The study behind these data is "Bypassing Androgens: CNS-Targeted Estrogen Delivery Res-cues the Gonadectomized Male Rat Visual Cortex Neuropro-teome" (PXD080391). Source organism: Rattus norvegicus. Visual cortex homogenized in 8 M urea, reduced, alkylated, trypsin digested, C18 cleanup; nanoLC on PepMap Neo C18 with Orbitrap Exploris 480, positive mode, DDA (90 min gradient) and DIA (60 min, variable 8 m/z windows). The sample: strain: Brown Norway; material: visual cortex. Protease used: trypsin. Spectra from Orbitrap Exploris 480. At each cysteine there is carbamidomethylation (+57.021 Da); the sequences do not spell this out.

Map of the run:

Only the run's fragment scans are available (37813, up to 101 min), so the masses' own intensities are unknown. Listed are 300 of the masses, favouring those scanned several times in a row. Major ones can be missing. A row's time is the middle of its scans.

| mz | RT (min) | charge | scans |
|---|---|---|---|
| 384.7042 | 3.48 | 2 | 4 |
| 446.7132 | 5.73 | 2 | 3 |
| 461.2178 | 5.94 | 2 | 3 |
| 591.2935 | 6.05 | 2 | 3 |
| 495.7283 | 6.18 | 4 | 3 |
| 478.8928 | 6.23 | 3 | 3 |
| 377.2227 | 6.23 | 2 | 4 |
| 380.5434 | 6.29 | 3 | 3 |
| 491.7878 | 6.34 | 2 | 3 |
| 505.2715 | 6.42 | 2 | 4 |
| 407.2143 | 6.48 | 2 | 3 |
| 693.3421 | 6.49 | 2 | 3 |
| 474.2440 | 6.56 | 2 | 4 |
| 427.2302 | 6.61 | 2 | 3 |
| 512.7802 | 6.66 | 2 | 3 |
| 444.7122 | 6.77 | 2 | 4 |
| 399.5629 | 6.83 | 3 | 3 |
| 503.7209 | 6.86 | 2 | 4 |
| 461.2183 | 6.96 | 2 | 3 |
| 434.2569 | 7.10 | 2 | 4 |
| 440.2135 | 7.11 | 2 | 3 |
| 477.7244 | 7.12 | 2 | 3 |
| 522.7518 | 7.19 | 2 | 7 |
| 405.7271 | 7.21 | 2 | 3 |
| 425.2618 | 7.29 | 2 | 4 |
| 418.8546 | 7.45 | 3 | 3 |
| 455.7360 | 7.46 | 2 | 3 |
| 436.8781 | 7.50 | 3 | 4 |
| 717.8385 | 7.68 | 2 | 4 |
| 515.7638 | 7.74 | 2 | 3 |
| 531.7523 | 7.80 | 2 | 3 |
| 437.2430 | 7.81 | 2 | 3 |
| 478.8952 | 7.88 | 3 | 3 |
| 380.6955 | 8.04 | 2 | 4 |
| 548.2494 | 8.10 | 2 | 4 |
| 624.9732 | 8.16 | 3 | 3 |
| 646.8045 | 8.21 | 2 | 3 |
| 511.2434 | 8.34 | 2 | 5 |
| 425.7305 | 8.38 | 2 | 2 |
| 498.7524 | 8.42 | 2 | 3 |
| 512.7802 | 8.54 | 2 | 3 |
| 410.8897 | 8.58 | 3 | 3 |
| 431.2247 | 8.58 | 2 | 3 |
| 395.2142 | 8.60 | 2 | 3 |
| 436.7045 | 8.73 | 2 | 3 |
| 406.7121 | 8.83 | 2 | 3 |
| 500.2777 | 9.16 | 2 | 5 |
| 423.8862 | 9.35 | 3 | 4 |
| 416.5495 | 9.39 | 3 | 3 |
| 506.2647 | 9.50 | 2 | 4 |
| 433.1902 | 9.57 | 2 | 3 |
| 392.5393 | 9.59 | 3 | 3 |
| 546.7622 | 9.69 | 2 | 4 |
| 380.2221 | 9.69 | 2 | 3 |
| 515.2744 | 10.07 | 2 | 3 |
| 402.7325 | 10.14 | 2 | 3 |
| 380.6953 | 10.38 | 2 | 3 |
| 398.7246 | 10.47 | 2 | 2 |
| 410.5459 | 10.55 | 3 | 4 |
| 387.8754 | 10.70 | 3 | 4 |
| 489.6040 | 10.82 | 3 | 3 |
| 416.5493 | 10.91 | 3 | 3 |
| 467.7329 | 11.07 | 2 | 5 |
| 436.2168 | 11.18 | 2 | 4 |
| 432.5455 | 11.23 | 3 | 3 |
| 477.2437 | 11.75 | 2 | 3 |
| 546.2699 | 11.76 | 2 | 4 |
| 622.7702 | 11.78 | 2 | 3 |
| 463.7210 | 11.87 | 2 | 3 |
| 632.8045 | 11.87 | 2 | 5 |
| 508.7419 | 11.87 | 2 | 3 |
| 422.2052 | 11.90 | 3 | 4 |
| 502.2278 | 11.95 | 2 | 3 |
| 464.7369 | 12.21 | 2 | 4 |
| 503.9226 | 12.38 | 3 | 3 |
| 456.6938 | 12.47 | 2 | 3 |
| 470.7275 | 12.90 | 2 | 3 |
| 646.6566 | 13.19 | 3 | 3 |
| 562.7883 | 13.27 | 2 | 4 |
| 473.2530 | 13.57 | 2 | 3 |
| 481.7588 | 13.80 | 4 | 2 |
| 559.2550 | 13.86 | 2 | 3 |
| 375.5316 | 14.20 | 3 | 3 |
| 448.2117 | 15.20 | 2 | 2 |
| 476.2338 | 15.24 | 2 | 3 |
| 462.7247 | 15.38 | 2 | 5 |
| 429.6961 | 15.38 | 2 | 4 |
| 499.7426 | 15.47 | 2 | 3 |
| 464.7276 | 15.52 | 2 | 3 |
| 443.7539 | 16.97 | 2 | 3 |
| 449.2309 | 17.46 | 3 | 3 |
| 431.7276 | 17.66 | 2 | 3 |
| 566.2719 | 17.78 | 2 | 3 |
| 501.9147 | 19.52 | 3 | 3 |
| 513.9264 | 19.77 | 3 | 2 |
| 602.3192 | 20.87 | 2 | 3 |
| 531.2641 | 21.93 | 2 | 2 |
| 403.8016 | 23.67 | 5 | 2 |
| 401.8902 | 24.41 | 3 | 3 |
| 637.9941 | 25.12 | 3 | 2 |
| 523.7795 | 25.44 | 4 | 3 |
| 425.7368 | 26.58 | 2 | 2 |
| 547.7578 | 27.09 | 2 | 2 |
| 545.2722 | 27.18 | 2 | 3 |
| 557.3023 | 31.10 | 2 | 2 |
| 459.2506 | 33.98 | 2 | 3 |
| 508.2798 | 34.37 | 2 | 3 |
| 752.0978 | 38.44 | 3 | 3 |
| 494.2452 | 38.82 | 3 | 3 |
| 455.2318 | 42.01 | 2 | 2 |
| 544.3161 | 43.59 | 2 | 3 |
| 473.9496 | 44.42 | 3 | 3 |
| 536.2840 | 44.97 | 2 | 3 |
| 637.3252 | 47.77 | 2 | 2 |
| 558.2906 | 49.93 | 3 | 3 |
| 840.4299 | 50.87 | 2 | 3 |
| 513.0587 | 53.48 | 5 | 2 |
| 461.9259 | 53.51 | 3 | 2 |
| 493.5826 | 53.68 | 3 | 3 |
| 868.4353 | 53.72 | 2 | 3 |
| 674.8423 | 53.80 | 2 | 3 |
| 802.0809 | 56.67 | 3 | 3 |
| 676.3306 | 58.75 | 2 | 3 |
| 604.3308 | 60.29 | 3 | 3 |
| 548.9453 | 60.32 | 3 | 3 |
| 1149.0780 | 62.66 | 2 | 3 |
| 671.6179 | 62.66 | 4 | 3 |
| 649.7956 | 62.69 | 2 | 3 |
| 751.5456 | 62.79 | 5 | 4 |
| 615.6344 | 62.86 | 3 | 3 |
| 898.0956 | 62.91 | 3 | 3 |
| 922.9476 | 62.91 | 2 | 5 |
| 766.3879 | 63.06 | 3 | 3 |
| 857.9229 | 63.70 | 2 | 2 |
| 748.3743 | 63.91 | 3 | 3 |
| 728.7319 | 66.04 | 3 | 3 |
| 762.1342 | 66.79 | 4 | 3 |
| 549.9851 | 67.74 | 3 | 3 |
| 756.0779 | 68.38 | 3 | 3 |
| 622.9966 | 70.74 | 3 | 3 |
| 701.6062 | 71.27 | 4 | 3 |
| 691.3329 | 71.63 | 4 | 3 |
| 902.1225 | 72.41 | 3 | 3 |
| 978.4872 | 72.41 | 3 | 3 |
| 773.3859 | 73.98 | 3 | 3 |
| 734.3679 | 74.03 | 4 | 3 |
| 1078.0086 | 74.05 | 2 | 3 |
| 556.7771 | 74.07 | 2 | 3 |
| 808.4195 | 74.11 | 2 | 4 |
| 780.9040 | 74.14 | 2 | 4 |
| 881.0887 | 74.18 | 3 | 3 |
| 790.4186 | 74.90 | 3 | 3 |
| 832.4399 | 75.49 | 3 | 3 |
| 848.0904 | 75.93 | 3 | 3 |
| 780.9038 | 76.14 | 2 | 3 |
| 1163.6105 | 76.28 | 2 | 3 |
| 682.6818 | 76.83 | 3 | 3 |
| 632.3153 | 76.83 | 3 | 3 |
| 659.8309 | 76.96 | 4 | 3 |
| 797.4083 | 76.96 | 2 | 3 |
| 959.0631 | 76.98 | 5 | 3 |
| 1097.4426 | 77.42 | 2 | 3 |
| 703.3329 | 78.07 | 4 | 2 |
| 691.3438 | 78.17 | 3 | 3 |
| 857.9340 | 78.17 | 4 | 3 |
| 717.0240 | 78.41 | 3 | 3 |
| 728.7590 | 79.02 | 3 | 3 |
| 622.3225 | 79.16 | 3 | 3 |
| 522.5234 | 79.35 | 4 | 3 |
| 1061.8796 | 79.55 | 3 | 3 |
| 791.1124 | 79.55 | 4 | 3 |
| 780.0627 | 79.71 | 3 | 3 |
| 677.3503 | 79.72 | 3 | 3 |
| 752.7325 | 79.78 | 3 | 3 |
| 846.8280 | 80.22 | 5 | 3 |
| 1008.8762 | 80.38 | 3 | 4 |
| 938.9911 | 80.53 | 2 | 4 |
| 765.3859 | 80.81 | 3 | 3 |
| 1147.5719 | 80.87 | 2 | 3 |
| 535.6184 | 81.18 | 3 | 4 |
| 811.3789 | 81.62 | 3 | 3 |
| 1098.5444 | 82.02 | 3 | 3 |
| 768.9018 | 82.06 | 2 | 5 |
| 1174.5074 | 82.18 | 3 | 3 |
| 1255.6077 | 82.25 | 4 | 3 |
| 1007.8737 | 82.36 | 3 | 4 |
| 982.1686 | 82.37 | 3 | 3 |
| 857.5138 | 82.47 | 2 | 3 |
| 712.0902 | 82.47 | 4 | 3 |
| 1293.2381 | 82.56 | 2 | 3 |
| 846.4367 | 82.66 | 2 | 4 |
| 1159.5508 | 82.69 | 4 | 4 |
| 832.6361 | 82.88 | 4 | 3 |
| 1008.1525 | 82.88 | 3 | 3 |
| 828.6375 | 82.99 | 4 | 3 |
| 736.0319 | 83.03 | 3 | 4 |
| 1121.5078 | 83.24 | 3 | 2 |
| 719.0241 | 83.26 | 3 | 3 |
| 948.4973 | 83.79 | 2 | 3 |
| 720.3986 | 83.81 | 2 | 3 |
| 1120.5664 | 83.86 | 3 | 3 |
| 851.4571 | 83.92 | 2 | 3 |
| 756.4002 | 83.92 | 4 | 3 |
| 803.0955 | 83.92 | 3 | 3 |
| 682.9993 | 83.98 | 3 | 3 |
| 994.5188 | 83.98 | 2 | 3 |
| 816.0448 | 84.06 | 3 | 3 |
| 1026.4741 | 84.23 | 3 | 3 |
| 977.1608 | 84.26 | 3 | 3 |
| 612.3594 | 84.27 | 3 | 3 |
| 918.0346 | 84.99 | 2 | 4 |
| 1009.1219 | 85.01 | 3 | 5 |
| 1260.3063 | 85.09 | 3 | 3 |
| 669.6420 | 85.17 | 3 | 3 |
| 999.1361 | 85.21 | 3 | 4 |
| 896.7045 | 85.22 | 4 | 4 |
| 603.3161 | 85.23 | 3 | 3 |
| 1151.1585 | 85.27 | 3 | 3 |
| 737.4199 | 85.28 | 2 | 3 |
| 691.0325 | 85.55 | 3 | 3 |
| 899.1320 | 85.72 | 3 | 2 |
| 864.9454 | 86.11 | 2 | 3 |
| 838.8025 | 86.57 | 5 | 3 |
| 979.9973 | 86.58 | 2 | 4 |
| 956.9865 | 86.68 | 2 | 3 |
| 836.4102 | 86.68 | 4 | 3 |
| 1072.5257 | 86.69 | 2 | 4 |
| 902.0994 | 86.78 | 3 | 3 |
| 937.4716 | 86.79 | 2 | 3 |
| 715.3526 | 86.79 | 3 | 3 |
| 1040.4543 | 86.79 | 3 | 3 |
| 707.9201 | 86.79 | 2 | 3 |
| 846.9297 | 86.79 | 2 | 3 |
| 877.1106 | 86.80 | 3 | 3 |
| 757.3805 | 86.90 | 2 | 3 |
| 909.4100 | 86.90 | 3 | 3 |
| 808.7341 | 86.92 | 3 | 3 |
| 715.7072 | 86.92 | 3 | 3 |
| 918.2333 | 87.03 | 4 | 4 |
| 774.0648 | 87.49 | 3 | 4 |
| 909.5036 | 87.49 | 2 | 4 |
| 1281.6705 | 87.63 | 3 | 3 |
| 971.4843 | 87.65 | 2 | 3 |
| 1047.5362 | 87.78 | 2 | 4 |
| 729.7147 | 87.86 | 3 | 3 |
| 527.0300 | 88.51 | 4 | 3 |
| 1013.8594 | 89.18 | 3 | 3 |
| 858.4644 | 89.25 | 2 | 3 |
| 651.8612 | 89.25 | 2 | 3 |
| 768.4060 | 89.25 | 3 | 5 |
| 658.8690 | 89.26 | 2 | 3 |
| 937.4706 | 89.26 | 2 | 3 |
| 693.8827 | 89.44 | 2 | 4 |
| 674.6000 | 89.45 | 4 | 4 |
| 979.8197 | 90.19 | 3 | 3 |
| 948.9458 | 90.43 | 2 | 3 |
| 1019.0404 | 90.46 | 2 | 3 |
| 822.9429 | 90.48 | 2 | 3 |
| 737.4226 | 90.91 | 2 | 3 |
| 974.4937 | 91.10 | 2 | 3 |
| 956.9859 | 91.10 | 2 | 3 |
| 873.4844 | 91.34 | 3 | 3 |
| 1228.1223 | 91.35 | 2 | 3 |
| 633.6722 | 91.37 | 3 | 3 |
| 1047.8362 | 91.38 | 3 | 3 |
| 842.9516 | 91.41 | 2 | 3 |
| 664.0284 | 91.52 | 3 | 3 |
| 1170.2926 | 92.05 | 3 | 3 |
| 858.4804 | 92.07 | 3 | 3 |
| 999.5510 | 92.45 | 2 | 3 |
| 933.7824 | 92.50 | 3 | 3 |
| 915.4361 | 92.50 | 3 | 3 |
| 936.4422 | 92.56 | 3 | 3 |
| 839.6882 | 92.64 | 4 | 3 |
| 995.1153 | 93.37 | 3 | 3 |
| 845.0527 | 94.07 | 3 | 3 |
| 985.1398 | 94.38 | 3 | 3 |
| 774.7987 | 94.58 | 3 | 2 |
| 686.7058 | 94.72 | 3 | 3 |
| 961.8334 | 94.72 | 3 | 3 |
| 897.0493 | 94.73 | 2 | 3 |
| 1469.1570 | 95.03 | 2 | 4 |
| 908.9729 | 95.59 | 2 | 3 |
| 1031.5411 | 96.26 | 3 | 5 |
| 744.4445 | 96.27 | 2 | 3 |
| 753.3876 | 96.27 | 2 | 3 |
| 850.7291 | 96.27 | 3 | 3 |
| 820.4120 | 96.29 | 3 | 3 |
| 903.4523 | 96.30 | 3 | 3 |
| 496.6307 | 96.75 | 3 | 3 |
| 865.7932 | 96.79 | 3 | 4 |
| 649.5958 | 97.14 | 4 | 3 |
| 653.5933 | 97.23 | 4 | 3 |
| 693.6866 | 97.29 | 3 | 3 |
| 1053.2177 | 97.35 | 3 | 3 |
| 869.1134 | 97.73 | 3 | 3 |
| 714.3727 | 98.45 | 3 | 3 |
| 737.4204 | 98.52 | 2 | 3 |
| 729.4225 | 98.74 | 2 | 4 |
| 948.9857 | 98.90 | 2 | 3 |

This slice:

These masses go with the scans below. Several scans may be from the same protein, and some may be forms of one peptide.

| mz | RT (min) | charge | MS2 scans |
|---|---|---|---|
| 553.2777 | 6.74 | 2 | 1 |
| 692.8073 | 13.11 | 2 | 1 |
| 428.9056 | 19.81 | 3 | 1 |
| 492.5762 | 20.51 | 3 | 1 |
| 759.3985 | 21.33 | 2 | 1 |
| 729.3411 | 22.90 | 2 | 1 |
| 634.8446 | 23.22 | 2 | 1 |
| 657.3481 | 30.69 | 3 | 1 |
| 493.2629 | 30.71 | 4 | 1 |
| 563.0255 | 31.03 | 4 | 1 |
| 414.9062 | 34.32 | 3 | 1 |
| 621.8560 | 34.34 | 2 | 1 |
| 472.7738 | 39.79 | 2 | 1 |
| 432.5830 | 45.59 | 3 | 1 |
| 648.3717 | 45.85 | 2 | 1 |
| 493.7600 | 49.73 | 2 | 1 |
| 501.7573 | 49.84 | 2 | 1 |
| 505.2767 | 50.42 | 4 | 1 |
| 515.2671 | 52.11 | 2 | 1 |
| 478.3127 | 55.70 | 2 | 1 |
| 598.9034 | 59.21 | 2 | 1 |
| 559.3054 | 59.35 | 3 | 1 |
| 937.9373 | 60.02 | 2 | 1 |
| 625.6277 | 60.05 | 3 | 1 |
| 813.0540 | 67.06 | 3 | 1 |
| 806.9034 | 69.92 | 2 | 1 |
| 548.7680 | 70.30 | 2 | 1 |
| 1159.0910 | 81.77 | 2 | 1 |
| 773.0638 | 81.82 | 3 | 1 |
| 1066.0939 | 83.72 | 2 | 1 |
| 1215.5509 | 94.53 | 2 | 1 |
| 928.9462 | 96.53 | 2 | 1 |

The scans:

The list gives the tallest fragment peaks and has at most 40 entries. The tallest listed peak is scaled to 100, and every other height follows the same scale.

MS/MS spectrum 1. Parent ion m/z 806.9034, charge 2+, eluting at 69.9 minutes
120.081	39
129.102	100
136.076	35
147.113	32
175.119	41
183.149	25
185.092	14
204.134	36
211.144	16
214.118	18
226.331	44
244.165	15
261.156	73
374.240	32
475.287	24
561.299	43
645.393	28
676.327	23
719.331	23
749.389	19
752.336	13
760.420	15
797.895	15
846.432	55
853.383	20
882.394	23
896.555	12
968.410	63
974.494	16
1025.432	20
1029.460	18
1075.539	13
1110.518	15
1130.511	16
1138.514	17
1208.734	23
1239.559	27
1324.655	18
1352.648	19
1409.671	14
Top hit: unassigned

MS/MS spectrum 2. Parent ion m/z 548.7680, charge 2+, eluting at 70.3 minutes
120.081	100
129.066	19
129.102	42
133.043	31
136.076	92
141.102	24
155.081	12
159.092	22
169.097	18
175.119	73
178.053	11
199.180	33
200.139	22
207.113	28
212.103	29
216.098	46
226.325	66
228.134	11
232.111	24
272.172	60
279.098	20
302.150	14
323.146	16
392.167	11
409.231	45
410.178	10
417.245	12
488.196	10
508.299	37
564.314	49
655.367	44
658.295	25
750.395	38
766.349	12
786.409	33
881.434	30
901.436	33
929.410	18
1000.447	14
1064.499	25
Top hit: TNMWFLER
Probability: 0.99
Source protein: C2 calcium-dependent domain containing 4C (C2cd4c, A0ABK0LDH7)
Ion assignments: {"y1": 175.119, "y3": 417.245, "y4": 564.314, "y5": 750.395, "y6": 881.434, "b2": 216.098, "immonium F": 120.081, "immonium W": 159.092}
Probably mixed in: ANHSFTPNCVYDMFVHPR, 4+, precursor 548.75. Ions: y2 272.172, b3 323.146, y3 409.231, b4 410.178, y4 508.299, y5 655.367, b6 658.295, y6 786.409, y7 901.436, y8 1064.499

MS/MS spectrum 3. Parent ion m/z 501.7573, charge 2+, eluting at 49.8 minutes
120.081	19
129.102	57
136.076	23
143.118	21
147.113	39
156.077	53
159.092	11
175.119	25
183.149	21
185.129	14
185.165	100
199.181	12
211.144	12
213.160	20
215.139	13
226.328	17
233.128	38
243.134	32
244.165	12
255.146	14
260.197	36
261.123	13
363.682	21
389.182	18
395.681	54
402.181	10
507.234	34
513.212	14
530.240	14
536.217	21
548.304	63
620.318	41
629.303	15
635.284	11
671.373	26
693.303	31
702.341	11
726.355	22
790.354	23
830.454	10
Top hit: LVPYQM[Oxidation]VH
Probability: 0.99
Source protein: Cytochrome c oxidase subunit 5B, mitochondrial (Cox5b, P12075)
Ion assignments: {"y1": 156.077, "y2": 255.146, "y3": 402.181, "y4": 530.240, "y5": 693.303, "y6": 790.354, "y6++": 395.681, "b2": 213.160, "y4-NH3": 513.212, "y5-CH4SO": 629.303, "y6-CH4SO": 726.355, "y6-CH4SO++": 363.682, "a2": 185.165, "internal PYQ": 389.182, "internal PYQM[Oxidation]": 536.217, "internal PYQM[Oxidation]V": 635.284, "immonium Y": 136.076}

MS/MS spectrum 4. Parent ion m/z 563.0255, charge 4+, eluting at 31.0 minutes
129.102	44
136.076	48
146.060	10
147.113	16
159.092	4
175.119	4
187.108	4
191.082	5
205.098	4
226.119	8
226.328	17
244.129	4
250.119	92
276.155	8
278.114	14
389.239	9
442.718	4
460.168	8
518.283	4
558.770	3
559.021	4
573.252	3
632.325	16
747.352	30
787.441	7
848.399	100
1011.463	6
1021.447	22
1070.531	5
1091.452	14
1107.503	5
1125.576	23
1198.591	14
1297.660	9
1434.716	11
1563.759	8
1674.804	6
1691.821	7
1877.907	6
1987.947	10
Top hit: DKQWQEHVQQEEQQRPR
Probability: 0.98
Source protein: Intersectin-1 (Itsn1, Q9WVE9)
Ion assignments: {"y1": 175.119, "y8": 1070.531, "y9": 1198.591, "y10": 1297.660, "y11": 1434.716, "y12": 1563.759, "y13": 1691.821, "y14": 1877.907, "b2": 244.129, "y13-NH3": 1674.804, "y15-H2O": 1987.947, "b2-H2O": 226.119, "parent-NH3++++": 558.770, "immonium W": 159.092, "parent-NH3++++ M+1": 559.021}

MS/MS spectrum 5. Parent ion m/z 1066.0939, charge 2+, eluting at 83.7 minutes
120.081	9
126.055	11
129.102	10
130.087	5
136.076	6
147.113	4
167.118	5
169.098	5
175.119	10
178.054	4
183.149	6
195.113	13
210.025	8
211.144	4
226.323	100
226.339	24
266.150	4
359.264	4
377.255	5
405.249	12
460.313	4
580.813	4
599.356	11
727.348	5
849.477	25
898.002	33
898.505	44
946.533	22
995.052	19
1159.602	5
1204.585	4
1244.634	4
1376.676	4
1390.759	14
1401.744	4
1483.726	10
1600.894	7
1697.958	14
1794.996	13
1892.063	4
Top hit: AAPPPPPIPTYGAALEQTLVK
Probability: 0.99
Source protein: RNA binding protein fox-1 homolog (Rbfox3, A6HL63)
Ion assignments: {"y1": 147.113, "y3": 359.264, "y4": 460.313, "y13": 1390.759, "y15": 1600.894, "y16": 1697.958, "y16++": 849.477, "y17": 1794.996, "y17++": 898.002, "y18": 1892.063, "y18++": 946.533, "y19++": 995.052, "b12": 1159.602, "y1-H2O": 129.102, "y1-NH3": 130.087, "internal APP": 266.150, "internal PPPI": 405.249, "internal PPPPPI": 599.356, "immonium Y": 136.076, "y17++ M+1": 898.505}

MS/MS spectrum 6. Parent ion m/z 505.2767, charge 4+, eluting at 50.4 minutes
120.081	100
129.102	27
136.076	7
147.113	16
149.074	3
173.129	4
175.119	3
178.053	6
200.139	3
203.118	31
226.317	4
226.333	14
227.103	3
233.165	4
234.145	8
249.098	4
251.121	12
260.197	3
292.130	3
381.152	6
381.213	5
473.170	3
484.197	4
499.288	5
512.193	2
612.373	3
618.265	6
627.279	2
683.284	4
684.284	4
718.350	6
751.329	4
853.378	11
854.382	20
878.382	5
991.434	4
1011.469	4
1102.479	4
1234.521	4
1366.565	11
Top hit: AKLDALQDTGMNHHLLLK
Probability: 0.90
Source protein: Nucleobindin-2 (Nucb2, Q9JI85)
Ion assignments: {"y1": 147.113, "y2": 260.197, "b2": 200.139, "b5": 499.288, "b6": 612.373, "y1-H2O": 129.102}

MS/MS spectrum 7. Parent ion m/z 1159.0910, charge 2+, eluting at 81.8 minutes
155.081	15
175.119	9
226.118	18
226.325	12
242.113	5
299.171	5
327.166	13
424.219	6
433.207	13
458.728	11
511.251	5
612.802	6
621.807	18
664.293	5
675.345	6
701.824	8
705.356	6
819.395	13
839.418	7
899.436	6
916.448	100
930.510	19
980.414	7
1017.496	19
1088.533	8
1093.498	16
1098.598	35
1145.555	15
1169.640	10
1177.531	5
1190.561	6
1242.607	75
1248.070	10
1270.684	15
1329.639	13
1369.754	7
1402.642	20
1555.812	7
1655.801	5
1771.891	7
Top hit: LGFDISEGEVTAPAPATCQILK
Probability: 0.90
Source protein: Phospholysine phosphohistidine inorganic pyrophosphate phosphatase (Lhpp, Q5I0D5)
Ion assignments: {"y8": 930.510, "y10": 1098.598, "y11": 1169.640, "y12": 1270.684, "y13": 1369.754, "y15": 1555.812, "y17": 1771.891, "b4": 433.207, "b8": 819.395}

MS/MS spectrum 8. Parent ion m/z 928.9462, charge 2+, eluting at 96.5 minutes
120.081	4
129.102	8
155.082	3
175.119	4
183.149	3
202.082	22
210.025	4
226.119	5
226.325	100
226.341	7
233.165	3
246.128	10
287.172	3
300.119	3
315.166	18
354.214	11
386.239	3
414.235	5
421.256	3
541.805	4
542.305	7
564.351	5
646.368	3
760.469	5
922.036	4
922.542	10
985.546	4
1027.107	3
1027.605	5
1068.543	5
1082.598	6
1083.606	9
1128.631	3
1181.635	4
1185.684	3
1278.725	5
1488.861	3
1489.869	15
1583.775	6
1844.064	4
Top hit: no reliable match
A peptide near this m/z would explain some peaks: SNLVISDPIPGAKPLPVPPELAPFVGR, 3+, precursor 927.53. Ions: y1 175.119, b2 202.082, b3 315.166, b4 414.235, y6 646.368, y9 985.546, y10 1082.598, y12 1278.725, y14 1488.861

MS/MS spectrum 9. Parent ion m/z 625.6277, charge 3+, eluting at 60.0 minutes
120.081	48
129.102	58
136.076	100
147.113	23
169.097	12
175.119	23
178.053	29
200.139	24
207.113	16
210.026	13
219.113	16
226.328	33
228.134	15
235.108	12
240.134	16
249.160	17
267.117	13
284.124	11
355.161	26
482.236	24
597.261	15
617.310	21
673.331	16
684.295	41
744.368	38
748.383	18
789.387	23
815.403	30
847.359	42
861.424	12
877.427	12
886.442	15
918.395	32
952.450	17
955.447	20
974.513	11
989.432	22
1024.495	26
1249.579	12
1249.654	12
Top hit: YAQPAAAAAAAAYSDSYGR
Probability: 0.99
Source protein: RNA binding protein fox-1 homolog (Rbfox3, A6HL63)
Ion assignments: {"y1": 175.119, "y4": 482.236, "y5": 597.261, "y6": 684.295, "y7": 847.359, "y8": 918.395, "y9": 989.432, "b2": 235.108, "b7": 673.331, "b8": 744.368, "b9": 815.403, "b10": 886.442, "a2": 207.113, "internal PA": 169.097, "internal PAA": 240.134, "immonium Y": 136.076}

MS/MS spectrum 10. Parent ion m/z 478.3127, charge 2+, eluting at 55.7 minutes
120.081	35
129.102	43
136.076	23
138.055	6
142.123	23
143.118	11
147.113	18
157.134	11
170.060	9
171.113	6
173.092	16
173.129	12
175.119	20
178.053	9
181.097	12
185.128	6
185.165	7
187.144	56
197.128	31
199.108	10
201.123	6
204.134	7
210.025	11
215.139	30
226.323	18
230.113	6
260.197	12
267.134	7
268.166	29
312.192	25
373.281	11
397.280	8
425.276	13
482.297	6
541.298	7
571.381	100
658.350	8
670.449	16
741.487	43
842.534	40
Top hit: ITAVPTLLK
Probability: 0.99
Source protein: Thioredoxin domain-containing protein 17 (Txndc17, B0K010)
Ion assignments: {"y1": 147.113, "y2": 260.197, "y3": 373.281, "y5": 571.381, "y6": 670.449, "y7": 741.487, "y8": 842.534, "b2": 215.139, "b5": 482.297, "y1-H2O": 129.102, "b2-H2O": 197.128, "b3-H2O": 268.166, "a2": 187.144, "internal AV-CO": 143.118, "internal AV": 171.113, "internal TA": 173.092, "internal PT-H2O": 181.097, "internal PT": 199.108, "internal PTL": 312.192, "internal PTLL": 425.276}

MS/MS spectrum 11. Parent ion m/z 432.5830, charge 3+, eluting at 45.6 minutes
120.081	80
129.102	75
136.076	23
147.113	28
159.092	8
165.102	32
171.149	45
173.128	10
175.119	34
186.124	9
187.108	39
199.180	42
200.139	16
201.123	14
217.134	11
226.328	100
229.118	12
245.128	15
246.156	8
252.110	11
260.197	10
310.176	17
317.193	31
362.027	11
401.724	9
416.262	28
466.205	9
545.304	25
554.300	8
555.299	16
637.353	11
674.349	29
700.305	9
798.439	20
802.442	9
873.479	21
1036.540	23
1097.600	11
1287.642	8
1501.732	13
Top hit: VVNGKVEYFLK
Probability: 0.90
Source protein: Chromobox 3 (Cbx3, Q5RJK5)
Ion assignments: {"y1": 147.113, "y2": 260.197, "y6": 798.439, "y9": 1097.600, "b9": 1036.540, "y1-H2O": 129.102, "a2": 171.149, "immonium F": 120.081, "immonium Y": 136.076}
Probably mixed in: LIDVNHYAKEEVAAR, 4+, precursor 432.73. Ions: y1 175.119, y2 246.156, y3 317.193, y4 416.262, y5 545.304, y6 674.349, y7 802.442, y8 873.479, y11 1287.642, y13 1501.732

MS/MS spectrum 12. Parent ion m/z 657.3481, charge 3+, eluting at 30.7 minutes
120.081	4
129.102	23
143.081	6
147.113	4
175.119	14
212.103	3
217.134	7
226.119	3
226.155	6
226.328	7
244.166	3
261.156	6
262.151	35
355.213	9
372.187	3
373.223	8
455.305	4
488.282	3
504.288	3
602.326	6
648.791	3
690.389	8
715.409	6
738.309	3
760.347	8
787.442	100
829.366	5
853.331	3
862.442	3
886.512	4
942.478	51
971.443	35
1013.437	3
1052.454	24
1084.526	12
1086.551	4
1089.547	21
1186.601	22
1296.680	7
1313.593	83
Top hit: AASGTKEDPNLVPSVSNKR
Probability: 0.90
Source protein: Cytochrome c oxidase subunit 5B, mitochondrial (Cox5b, P12075)
Ion assignments: {"y1": 175.119, "y4": 504.288, "y6": 690.389, "y7": 787.442, "y8": 886.512, "b2": 143.081, "b8": 760.347, "b10": 971.443, "b11": 1084.526, "b3-H2O": 212.103}
Probably mixed in: KPFPEHLYQR, 2+, precursor 657.85. Ions: b2 226.155, b3 373.223, y7 942.478, y8 1089.547, y9 1186.601

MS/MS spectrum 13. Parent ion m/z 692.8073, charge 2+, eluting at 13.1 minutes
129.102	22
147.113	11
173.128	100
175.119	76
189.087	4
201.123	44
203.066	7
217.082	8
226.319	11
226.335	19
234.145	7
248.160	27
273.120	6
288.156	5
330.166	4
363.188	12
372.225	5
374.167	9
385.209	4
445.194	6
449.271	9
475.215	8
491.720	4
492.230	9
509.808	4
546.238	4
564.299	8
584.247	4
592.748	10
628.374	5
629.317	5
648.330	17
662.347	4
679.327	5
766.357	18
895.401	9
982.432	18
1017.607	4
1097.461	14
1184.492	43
Top hit: SLSDSESDDSKSK
Probability: 0.99
Source protein: Chromobox 3 (Cbx3, Q5RJK5)
Ion assignments: {"y1": 147.113, "y2": 234.145, "y4": 449.271, "y5": 564.299, "y6": 679.327, "y7": 766.357, "y8": 895.401, "y9": 982.432, "y9++": 491.720, "y10": 1097.461, "y11": 1184.492, "y11++": 592.748, "b2": 201.123, "b3": 288.156, "y1-H2O": 129.102, "a2": 173.128, "internal SE-CO": 189.087, "internal SD": 203.066, "internal SE": 217.082}

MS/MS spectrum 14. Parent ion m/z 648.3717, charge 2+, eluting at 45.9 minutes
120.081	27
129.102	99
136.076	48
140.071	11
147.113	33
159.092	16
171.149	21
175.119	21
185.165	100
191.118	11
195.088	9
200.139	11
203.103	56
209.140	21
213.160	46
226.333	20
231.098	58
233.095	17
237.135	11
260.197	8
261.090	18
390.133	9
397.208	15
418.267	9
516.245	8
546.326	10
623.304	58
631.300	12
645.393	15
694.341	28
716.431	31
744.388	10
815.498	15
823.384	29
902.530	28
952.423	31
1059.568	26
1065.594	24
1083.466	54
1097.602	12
The same neutral mass as scan 11, in a different charge state and at about the same time. Shared peaks include that scan's y1, y2 and y9.
Top hit: VVNGKVEYFLK
Probability: 0.90
Source protein: Chromobox 3 (Cbx3, Q5RJK5)
Ion assignments: {"y1": 147.113, "y2": 260.197, "y9": 1097.602, "y1-H2O": 129.102, "a2": 171.149, "immonium F": 120.081, "immonium Y": 136.076}

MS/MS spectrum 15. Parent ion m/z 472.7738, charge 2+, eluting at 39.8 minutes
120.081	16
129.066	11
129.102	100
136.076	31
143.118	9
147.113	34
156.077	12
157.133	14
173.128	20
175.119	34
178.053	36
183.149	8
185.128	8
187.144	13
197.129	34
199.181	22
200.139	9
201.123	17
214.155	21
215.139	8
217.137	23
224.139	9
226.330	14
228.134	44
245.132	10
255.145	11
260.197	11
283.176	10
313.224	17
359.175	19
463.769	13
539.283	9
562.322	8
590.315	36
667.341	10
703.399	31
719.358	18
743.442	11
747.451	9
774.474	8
Top hit: QILSDQLK
Probability: 0.99
Source protein: Intersectin-1 (Itsn1, Q9WVE9)
Ion assignments: {"y1": 147.113, "y2": 260.197, "y5": 590.315, "y6": 703.399, "y1-H2O": 129.102, "b2-H2O": 224.139, "b5-H2O": 539.283, "b6-H2O": 667.341, "a2": 214.155, "parent-H2O++": 463.769}

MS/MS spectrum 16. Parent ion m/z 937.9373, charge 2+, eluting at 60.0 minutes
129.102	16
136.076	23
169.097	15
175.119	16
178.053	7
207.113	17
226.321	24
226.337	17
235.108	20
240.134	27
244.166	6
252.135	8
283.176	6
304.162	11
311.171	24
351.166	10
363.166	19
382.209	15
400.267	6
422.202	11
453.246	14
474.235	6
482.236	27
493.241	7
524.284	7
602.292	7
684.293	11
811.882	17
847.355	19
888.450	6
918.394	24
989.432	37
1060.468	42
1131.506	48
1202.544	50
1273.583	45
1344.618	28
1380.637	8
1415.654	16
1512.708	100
The same neutral mass as scan 9, at another charge and at about the same time. Shared peaks include scan 9's b2, y1, y4, y6, y7, y8 and y9.
Top hit: YAQPAAAAAAAAYSDSYGR
Probability: 0.99
Source protein: RNA binding protein fox-1 homolog (Rbfox3, A6HL63)
Ion assignments: {"y1": 175.119, "y4": 482.236, "y6": 684.293, "y7": 847.355, "y8": 918.394, "y9": 989.432, "y10": 1060.468, "y11": 1131.506, "y12": 1202.544, "y13": 1273.583, "y14": 1344.618, "y15": 1415.654, "y16": 1512.708, "b2": 235.108, "b3": 363.166, "b6": 602.292, "y17-H2O++": 811.882, "a2": 207.113, "internal PA": 169.097, "internal PAA": 240.134, "internal PAAA": 311.171, "internal PAAAA": 382.209, "internal PAAAAA": 453.246, "immonium Y": 136.076}

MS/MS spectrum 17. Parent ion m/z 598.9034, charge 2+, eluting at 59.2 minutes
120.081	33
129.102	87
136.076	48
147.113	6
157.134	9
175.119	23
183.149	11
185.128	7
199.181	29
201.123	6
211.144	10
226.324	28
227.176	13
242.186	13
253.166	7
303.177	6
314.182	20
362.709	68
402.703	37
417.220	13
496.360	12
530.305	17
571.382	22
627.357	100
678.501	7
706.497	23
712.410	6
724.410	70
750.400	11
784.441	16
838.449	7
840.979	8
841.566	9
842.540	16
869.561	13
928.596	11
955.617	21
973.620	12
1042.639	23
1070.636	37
Relative to scan 10, the neutral mass is about 241.18 Da heavier. Recurring here: scan 10's y1, y5 and y8.
Top hit: LKITAVPTLLK
Probability: 0.90
Source protein: Thioredoxin domain-containing protein 17 (Txndc17, B0K010)
Ion assignments: {"y1": 147.113, "y5": 571.382, "y8": 842.540, "y9": 955.617, "b2": 242.186, "y1-H2O": 129.102}
Probably mixed in: ILIRPLYSNPPLNGAR, 3+, precursor 598.68. Ions: y1 175.119, b2 227.176, y3 303.177, y4 417.220, b4 496.360, y5 530.305, y6 627.357, b6 706.497, y7 724.410, y8 838.449, b7 869.561, b9 1070.636

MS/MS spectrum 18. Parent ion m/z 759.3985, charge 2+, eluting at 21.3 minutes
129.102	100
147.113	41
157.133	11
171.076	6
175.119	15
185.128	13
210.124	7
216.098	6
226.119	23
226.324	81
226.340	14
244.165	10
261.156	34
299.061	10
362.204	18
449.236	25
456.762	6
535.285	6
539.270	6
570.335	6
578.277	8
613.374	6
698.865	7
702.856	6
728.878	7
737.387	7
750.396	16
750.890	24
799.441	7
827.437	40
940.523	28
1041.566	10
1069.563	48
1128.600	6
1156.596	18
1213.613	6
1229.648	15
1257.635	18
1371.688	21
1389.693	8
Top hit: LATQRQEIESTNK
Probability: 0.99
Source protein: Intersectin-1 (Itsn1, Q9WVE9)
Ion assignments: {"y1": 147.113, "y2": 261.156, "y3": 362.204, "y4": 449.236, "y5": 578.277, "y12++": 702.856, "b2": 185.128, "b5": 570.335, "b7": 827.437, "b8": 940.523, "b9": 1069.563, "b9++": 535.285, "b10": 1156.596, "b11": 1257.635, "b12": 1371.688, "y1-H2O": 129.102, "a2": 157.133, "a7": 799.441, "a9": 1041.566, "a10": 1128.600, "a11": 1229.648, "parent-H2O++": 750.396, "parent-NH3++": 750.890, "internal TN": 216.098}

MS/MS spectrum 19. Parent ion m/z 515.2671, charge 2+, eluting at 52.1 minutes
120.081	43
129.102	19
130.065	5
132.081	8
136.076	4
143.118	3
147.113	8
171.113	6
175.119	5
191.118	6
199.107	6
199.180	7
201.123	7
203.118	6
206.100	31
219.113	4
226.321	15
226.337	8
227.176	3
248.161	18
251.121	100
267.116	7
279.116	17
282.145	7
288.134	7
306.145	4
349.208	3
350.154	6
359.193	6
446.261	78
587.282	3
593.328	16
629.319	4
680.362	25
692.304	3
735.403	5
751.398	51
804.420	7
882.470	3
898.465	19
Top hit: not identified

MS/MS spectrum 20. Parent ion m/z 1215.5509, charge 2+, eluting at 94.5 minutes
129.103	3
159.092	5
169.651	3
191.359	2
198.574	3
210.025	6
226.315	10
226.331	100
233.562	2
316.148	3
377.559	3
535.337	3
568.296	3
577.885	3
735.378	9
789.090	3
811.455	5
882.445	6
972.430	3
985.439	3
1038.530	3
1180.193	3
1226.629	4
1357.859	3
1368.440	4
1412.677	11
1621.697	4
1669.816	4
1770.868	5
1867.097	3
Top hit: DGDWWTGTVGETSGVFPSNYVR
Probability: 0.90
Source protein: Intersectin-1 (Itsn1, Q9WVE9)
Ion assignments: {"y6": 735.378, "y7": 882.445, "y9": 1038.530, "y13": 1412.677, "y16": 1669.816, "y17": 1770.868, "immonium W": 159.092}

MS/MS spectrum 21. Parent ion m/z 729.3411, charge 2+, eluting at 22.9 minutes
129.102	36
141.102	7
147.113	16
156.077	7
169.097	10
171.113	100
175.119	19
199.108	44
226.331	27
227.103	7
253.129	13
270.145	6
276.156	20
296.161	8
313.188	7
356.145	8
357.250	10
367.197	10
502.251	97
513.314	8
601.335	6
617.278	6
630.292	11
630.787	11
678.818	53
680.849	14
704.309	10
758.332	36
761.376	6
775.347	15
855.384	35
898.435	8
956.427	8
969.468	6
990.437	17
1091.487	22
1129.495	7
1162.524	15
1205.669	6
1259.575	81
Top hit: TPPATSQASDPEEK
Probability: 0.99
Source protein: Purkinje cell protein 4-like 1 (Pcp4l1, A0A8I6AUS6)
Ion assignments: {"y1": 147.113, "y2": 276.156, "y4": 502.251, "y5": 617.278, "y6": 704.309, "y7": 775.347, "y9": 990.437, "y10": 1091.487, "y11": 1162.524, "y12": 1259.575, "y12++": 630.292, "y13++": 678.818, "b2": 199.108, "b3": 296.161, "b4": 367.197, "b10": 956.427, "y1-H2O": 129.102, "a2": 171.113, "internal PA-CO": 141.102, "internal PA": 169.097, "internal PE": 227.103, "internal PAT": 270.145, "internal PEE": 356.145}

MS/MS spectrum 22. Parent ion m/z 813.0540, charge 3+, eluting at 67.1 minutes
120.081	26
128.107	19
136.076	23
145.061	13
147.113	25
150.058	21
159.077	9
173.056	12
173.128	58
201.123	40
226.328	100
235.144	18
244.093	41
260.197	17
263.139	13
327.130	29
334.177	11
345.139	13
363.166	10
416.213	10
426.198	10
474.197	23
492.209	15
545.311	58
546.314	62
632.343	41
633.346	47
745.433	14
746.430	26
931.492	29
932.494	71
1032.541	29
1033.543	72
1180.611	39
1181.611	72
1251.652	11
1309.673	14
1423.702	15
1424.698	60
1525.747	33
Top hit: VYAAADPYHHTIGPTATYSIGTM
Probability: 0.60
Not ruled out: something unlisted (0.40)
Source protein: RNA binding protein fox-1 homolog (Rbfox3, A6HL63), if the peptide is right
Ion assignments: {"y1": 150.058, "b2": 263.139, "b3": 334.177, "a2": 235.144, "immonium Y": 136.076}

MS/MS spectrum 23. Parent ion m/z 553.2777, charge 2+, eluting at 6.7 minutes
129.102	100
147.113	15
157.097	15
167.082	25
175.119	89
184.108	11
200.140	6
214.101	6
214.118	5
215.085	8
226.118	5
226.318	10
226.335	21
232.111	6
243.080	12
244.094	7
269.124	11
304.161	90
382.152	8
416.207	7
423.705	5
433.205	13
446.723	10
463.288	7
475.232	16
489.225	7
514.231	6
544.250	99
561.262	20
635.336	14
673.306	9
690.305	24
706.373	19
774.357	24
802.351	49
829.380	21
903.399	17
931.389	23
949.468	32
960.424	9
Top hit: GVGGEAGDKTSK
Probability: 0.99
Source protein: C2 calcium-dependent domain containing 4C (C2cd4c, A0ABK0LDH7)
Ion assignments: {"y1": 147.113, "y4": 463.288, "y6": 635.336, "y7": 706.373, "y9++": 446.723, "y10": 949.468, "y10++": 475.232, "b2": 157.097, "b3": 214.118, "a2": 129.102, "internal GGE": 244.094}
Probably mixed in: QMREQEER, 2+, precursor 553.26. Ions: y1 175.119, y2 304.161, b3 416.207, y3 433.205, y4 561.262, b5 673.306, y5 690.305, b6 802.351, b7 931.389

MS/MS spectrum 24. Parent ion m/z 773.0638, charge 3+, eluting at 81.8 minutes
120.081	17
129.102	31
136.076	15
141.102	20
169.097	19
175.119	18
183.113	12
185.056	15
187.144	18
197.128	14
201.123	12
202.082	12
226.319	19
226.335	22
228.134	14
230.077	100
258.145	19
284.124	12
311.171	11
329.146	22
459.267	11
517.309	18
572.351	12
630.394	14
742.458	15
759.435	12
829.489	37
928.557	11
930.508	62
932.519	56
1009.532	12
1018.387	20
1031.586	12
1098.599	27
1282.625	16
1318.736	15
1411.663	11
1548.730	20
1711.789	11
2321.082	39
Top hit: LGFDISEGEVTAPAPATCQILK
Probability: 0.60
Not ruled out: something unlisted (0.40)
Source protein: Phospholysine phosphohistidine inorganic pyrophosphate phosphatase (Lhpp, Q5I0D5), if the peptide is right
Ion assignments: {"y3++": 187.144, "y8": 930.508, "y10": 1098.599, "y1-H2O": 129.102, "immonium F": 120.081}
Probably mixed in: DNVAGVTLPVFEHYHEGTDSYELTGLAR, 4+, precursor 773.38. Ions: y1 175.119, b2 230.077, b3 329.146, y5 517.309, y6 630.394, y7 759.435, y9 1009.532, y12 1282.625, y13 1411.663, y14 1548.730, y15 1711.789, y20 2321.082

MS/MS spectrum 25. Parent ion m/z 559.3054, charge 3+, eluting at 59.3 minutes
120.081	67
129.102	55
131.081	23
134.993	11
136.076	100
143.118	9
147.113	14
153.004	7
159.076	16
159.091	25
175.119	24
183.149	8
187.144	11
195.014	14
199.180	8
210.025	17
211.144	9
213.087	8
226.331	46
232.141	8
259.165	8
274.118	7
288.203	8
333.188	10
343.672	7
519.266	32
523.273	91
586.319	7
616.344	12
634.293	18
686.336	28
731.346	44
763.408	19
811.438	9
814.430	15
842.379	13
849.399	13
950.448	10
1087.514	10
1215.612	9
Top hit: SKLQEIDVFNNQLK
Probability: 0.90
Source protein: Intersectin-1 (Itsn1, Q9WVE9)
Ion assignments: {"y1": 147.113, "y5": 616.344, "y6": 763.408, "b5": 586.319, "b7": 814.430, "y1-H2O": 129.102, "immonium F": 120.081}
Probably mixed in: ASDWKLDQPDWTGR, 3+, precursor 558.93. Ions: b2 159.076, y1 175.119, y2 232.141, y3 333.188, y4 519.266, y5 634.293, y6 731.346, y9 1087.514, y10 1215.612

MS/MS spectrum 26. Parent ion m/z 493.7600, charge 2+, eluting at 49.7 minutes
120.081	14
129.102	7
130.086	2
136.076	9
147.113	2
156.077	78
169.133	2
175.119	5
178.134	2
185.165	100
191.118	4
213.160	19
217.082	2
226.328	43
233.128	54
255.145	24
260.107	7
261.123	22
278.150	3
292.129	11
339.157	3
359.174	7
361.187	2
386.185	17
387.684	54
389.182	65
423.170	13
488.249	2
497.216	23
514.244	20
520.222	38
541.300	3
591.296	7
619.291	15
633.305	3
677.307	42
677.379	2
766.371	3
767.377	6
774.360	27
Relative to scan 3, this peptide measures about 15.99 Da lighter. Shared peaks include scan 3's b2, y1 and y2. Shifted by that mass, divided by the ion's charge: that scan's y3 to 386.185, y4 to 514.244, y5 to 677.307, y6 to 774.360, y6++ to 387.684.
Top hit: LVPYQMVH
Probability: 0.99
Source protein: Cytochrome c oxidase subunit 5B, mitochondrial (Cox5b, P12075)
Ion assignments: {"y1": 156.077, "y2": 255.145, "y3": 386.185, "y4": 514.244, "y5": 677.307, "y5++": 339.157, "y6": 774.360, "y6++": 387.684, "b2": 213.160, "y4-NH3": 497.216, "a2": 185.165, "internal PY-CO": 233.128, "internal QM": 260.107, "internal PY": 261.123, "internal YQ": 292.129, "internal QMV": 359.174, "internal PYQ": 389.182, "internal YQM": 423.170, "internal VPYQ": 488.249, "internal PYQM": 520.222, "internal PYQMV": 619.291, "immonium Y": 136.076}

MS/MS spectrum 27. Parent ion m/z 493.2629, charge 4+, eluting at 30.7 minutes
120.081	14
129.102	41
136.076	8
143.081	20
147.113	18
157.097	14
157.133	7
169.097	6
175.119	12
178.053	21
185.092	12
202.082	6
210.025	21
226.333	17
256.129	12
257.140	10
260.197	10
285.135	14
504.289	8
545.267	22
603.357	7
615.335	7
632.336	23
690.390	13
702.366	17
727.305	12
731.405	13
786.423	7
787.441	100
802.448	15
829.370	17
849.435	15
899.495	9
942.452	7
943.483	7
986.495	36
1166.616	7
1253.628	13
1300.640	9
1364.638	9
The same neutral mass as scan 12, in a different charge state and at about the same time. Recurring here: scan 12's b2, y1, y4, y6 and y7.
Top hit: AASGTKEDPNLVPSVSNKR
Probability: 0.90
Source protein: Cytochrome c oxidase subunit 5B, mitochondrial (Cox5b, P12075)
Ion assignments: {"y1": 175.119, "y4": 504.289, "y5": 603.357, "y6": 690.390, "y7": 787.441, "b2": 143.081}

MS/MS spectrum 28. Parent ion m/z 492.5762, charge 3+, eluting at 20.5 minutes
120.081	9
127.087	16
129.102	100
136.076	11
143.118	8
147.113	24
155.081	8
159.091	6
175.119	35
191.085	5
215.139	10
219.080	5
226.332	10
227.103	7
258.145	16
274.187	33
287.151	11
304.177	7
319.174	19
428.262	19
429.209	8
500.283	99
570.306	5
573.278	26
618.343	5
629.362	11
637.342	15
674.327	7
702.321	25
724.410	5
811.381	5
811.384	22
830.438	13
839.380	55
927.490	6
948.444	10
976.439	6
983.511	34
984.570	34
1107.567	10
Top hit: FRPGDEHHPEVR
Probability: 0.99
Source protein: Phospholysine phosphohistidine inorganic pyrophosphate phosphatase (Lhpp, Q5I0D5)
Ion assignments: {"y1": 175.119, "y2": 274.187, "y4": 500.283, "y5": 637.342, "y5++": 319.174, "b2": 304.177, "b5": 573.278, "b6": 702.321, "b7": 839.380, "b8": 976.439, "b2-NH3": 287.151, "a6": 674.327, "a7": 811.384, "a8": 948.444, "internal PG-CO": 127.087, "internal PG": 155.081, "internal PE": 227.103, "immonium F": 120.081}

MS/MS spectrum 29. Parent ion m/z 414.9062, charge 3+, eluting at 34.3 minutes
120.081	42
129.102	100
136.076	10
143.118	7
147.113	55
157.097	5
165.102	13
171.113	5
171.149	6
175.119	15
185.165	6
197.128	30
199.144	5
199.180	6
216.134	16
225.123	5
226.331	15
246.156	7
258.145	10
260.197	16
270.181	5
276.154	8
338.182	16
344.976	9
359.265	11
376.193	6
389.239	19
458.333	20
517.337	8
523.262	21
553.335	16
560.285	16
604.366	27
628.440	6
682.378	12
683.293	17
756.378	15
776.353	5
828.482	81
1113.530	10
Top hit: NKDQEGIVVLK
Probability: 0.99
Source protein: Intersectin-1 (Itsn1, Q9WVE9)
Ion assignments: {"y1": 147.113, "y2": 260.197, "y3": 359.265, "y4": 458.333, "y6": 628.440, "y1-H2O": 129.102}

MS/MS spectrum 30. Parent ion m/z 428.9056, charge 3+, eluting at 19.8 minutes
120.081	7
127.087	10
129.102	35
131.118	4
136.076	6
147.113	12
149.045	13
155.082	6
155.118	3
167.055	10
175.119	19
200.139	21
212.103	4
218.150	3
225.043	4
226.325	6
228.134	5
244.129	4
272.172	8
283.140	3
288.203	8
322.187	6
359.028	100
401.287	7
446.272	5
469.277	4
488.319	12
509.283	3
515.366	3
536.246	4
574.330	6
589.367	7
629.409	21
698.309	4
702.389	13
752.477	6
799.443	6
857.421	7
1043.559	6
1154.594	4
Top hit: LQAQRNELNAK
Probability: 0.90
Source protein: 26S proteasome regulatory subunit 8 (Psmc5, P62198)
Ion assignments: {"y1": 147.113, "y2": 218.150, "y5": 574.330, "y9": 1043.559, "y1-H2O": 129.102, "y2-H2O": 200.139, "y10-NH3": 1154.594}

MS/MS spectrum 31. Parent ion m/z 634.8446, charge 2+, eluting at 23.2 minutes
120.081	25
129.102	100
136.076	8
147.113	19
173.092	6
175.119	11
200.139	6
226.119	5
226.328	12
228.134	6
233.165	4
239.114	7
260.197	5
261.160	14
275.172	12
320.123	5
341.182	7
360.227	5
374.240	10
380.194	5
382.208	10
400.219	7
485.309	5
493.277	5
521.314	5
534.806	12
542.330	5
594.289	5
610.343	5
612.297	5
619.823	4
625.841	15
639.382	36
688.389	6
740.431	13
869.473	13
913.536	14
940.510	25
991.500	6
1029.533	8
Top hit: EAKAETPGPQIK
Probability: 0.99
Source protein: Nuclear migration protein nudC (Nudc, Q63525)
Ion assignments: {"y1": 147.113, "y2": 260.197, "y4": 485.309, "y5": 542.330, "y6": 639.382, "y7": 740.431, "y8": 869.473, "y9": 940.510, "y10++": 534.806, "b4": 400.219, "y1-H2O": 129.102, "b4-H2O": 382.208, "b6-H2O": 612.297, "a2": 173.092, "parent-H2O++": 625.841, "internal PGPQ": 380.194, "internal PGPQI": 493.277}

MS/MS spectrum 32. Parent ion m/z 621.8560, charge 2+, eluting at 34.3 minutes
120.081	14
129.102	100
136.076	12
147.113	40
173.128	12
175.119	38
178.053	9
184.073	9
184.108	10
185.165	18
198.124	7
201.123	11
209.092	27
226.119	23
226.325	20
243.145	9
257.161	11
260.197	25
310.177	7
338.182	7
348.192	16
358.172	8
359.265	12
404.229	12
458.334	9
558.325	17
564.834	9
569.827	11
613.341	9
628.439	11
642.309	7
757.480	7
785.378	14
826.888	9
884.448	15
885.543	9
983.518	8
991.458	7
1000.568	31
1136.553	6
The same neutral mass as scan 29, in a different charge state and at about the same time. Shared peaks include that scan's y1, y2, y3, y4 and y6.
Top hit: NKDQEGIVVLK
Probability: 0.99
Source protein: Intersectin-1 (Itsn1, Q9WVE9)
Ion assignments: {"y1": 147.113, "y2": 260.197, "y3": 359.265, "y4": 458.334, "y6": 628.439, "y7": 757.480, "y8": 885.543, "y9": 1000.568, "y10++": 564.834, "b2": 243.145, "b3": 358.172, "b7": 785.378, "b8": 884.448, "b9": 983.518, "y1-H2O": 129.102, "b2-NH3": 226.119, "parent-NH3++": 613.341}

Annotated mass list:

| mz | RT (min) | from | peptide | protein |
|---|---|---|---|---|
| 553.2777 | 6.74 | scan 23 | GVGGEAGDKTSK | C2cd4c |
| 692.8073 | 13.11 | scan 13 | SLSDSESDDSKSK | Cbx3 |
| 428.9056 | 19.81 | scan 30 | LQAQRNELNAK | Psmc5 |
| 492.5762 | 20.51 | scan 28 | FRPGDEHHPEVR | Lhpp |
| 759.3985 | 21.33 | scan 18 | LATQRQEIESTNK | Itsn1 |
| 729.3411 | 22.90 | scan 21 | TPPATSQASDPEEK | Pcp4l1 |
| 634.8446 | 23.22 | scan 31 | EAKAETPGPQIK | Nudc |
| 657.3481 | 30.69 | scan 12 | AASGTKEDPNLVPSVSNKR | Cox5b |
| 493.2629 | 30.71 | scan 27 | AASGTKEDPNLVPSVSNKR | Cox5b |
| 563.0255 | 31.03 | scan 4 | DKQWQEHVQQEEQQRPR | Itsn1 |
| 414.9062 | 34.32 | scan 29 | NKDQEGIVVLK | Itsn1 |
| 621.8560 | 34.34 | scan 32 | NKDQEGIVVLK | Itsn1 |
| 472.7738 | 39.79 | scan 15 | QILSDQLK | Itsn1 |
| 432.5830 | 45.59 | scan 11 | VVNGKVEYFLK | Cbx3 |
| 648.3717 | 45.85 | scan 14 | VVNGKVEYFLK | Cbx3 |
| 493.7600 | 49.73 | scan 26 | LVPYQMVH | Cox5b |
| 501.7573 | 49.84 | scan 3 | LVPYQM[Oxidation]VH | Cox5b |
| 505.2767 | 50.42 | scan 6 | AKLDALQDTGMNHHLLLK | Nucb2 |
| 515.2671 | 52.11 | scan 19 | no label | - |
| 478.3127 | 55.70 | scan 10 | ITAVPTLLK | Txndc17 |
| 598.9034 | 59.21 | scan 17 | LKITAVPTLLK | Txndc17 |
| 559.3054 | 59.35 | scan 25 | SKLQEIDVFNNQLK | Itsn1 |
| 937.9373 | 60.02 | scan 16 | YAQPAAAAAAAAYSDSYGR | Rbfox3 |
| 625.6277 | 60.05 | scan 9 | YAQPAAAAAAAAYSDSYGR | Rbfox3 |
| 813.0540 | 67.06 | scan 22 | VYAAADPYHHTIGPTATYSIGTM (uncertain) | Rbfox3, if the peptide is right |
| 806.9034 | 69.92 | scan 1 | no label | - |
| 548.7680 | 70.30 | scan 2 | TNMWFLER | C2cd4c |
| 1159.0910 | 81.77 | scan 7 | LGFDISEGEVTAPAPATCQILK | Lhpp |
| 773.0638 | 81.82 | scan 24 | LGFDISEGEVTAPAPATCQILK (uncertain) | Lhpp, if the peptide is right |
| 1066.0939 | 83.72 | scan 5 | AAPPPPPIPTYGAALEQTLVK | Rbfox3 |
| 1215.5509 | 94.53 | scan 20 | DGDWWTGTVGETSGVFPSNYVR | Itsn1 |
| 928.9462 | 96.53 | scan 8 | no label | - |

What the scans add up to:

- Scans 2 and 23: 2 peptides of C2 calcium-dependent domain containing 4C (C2cd4c, A0ABK0LDH7). These scans cover residues 4-11 and 23-34 of its 422 residues.
- Scans 3, 12, 26 and 27: 2 peptides of Cytochrome c oxidase subunit 5B, mitochondrial (Cox5b, P12075). These scans cover residues 69-87 and 122-129 of its 129 residues.
- Scans 4, 15, 18, 20, 25, 29 and 32: 6 peptides of Intersectin-1 (Itsn1, Q9WVE9). These scans cover residues 461-471, 502-514, 545-552, 594-607, 656-672 and 1027-1048 of its 1713 residues.
- Scans 5, 9 and 16: 2 peptides of RNA binding protein fox-1 homolog (Rbfox3, A6HL63). These scans cover residues 240-260 and 320-338 of its 375 residues. Scan 22 may belong here too.
- Scans 7 and 28: 2 peptides of Phospholysine phosphohistidine inorganic pyrophosphate phosphatase (Lhpp, Q5I0D5). These scans cover residues 71-92 and 238-249 of its 270 residues. Scan 24 may belong here too.
- Scans 10 and 17: 2 peptides of Thioredoxin domain-containing protein 17 (Txndc17, B0K010). These scans cover residues 88-98 of its 123 residues.
- Scans 11, 13 and 14: 2 peptides of Chromobox 3 (Cbx3, Q5RJK5). These scans cover residues 40-50 and 93-105 of its 183 residues.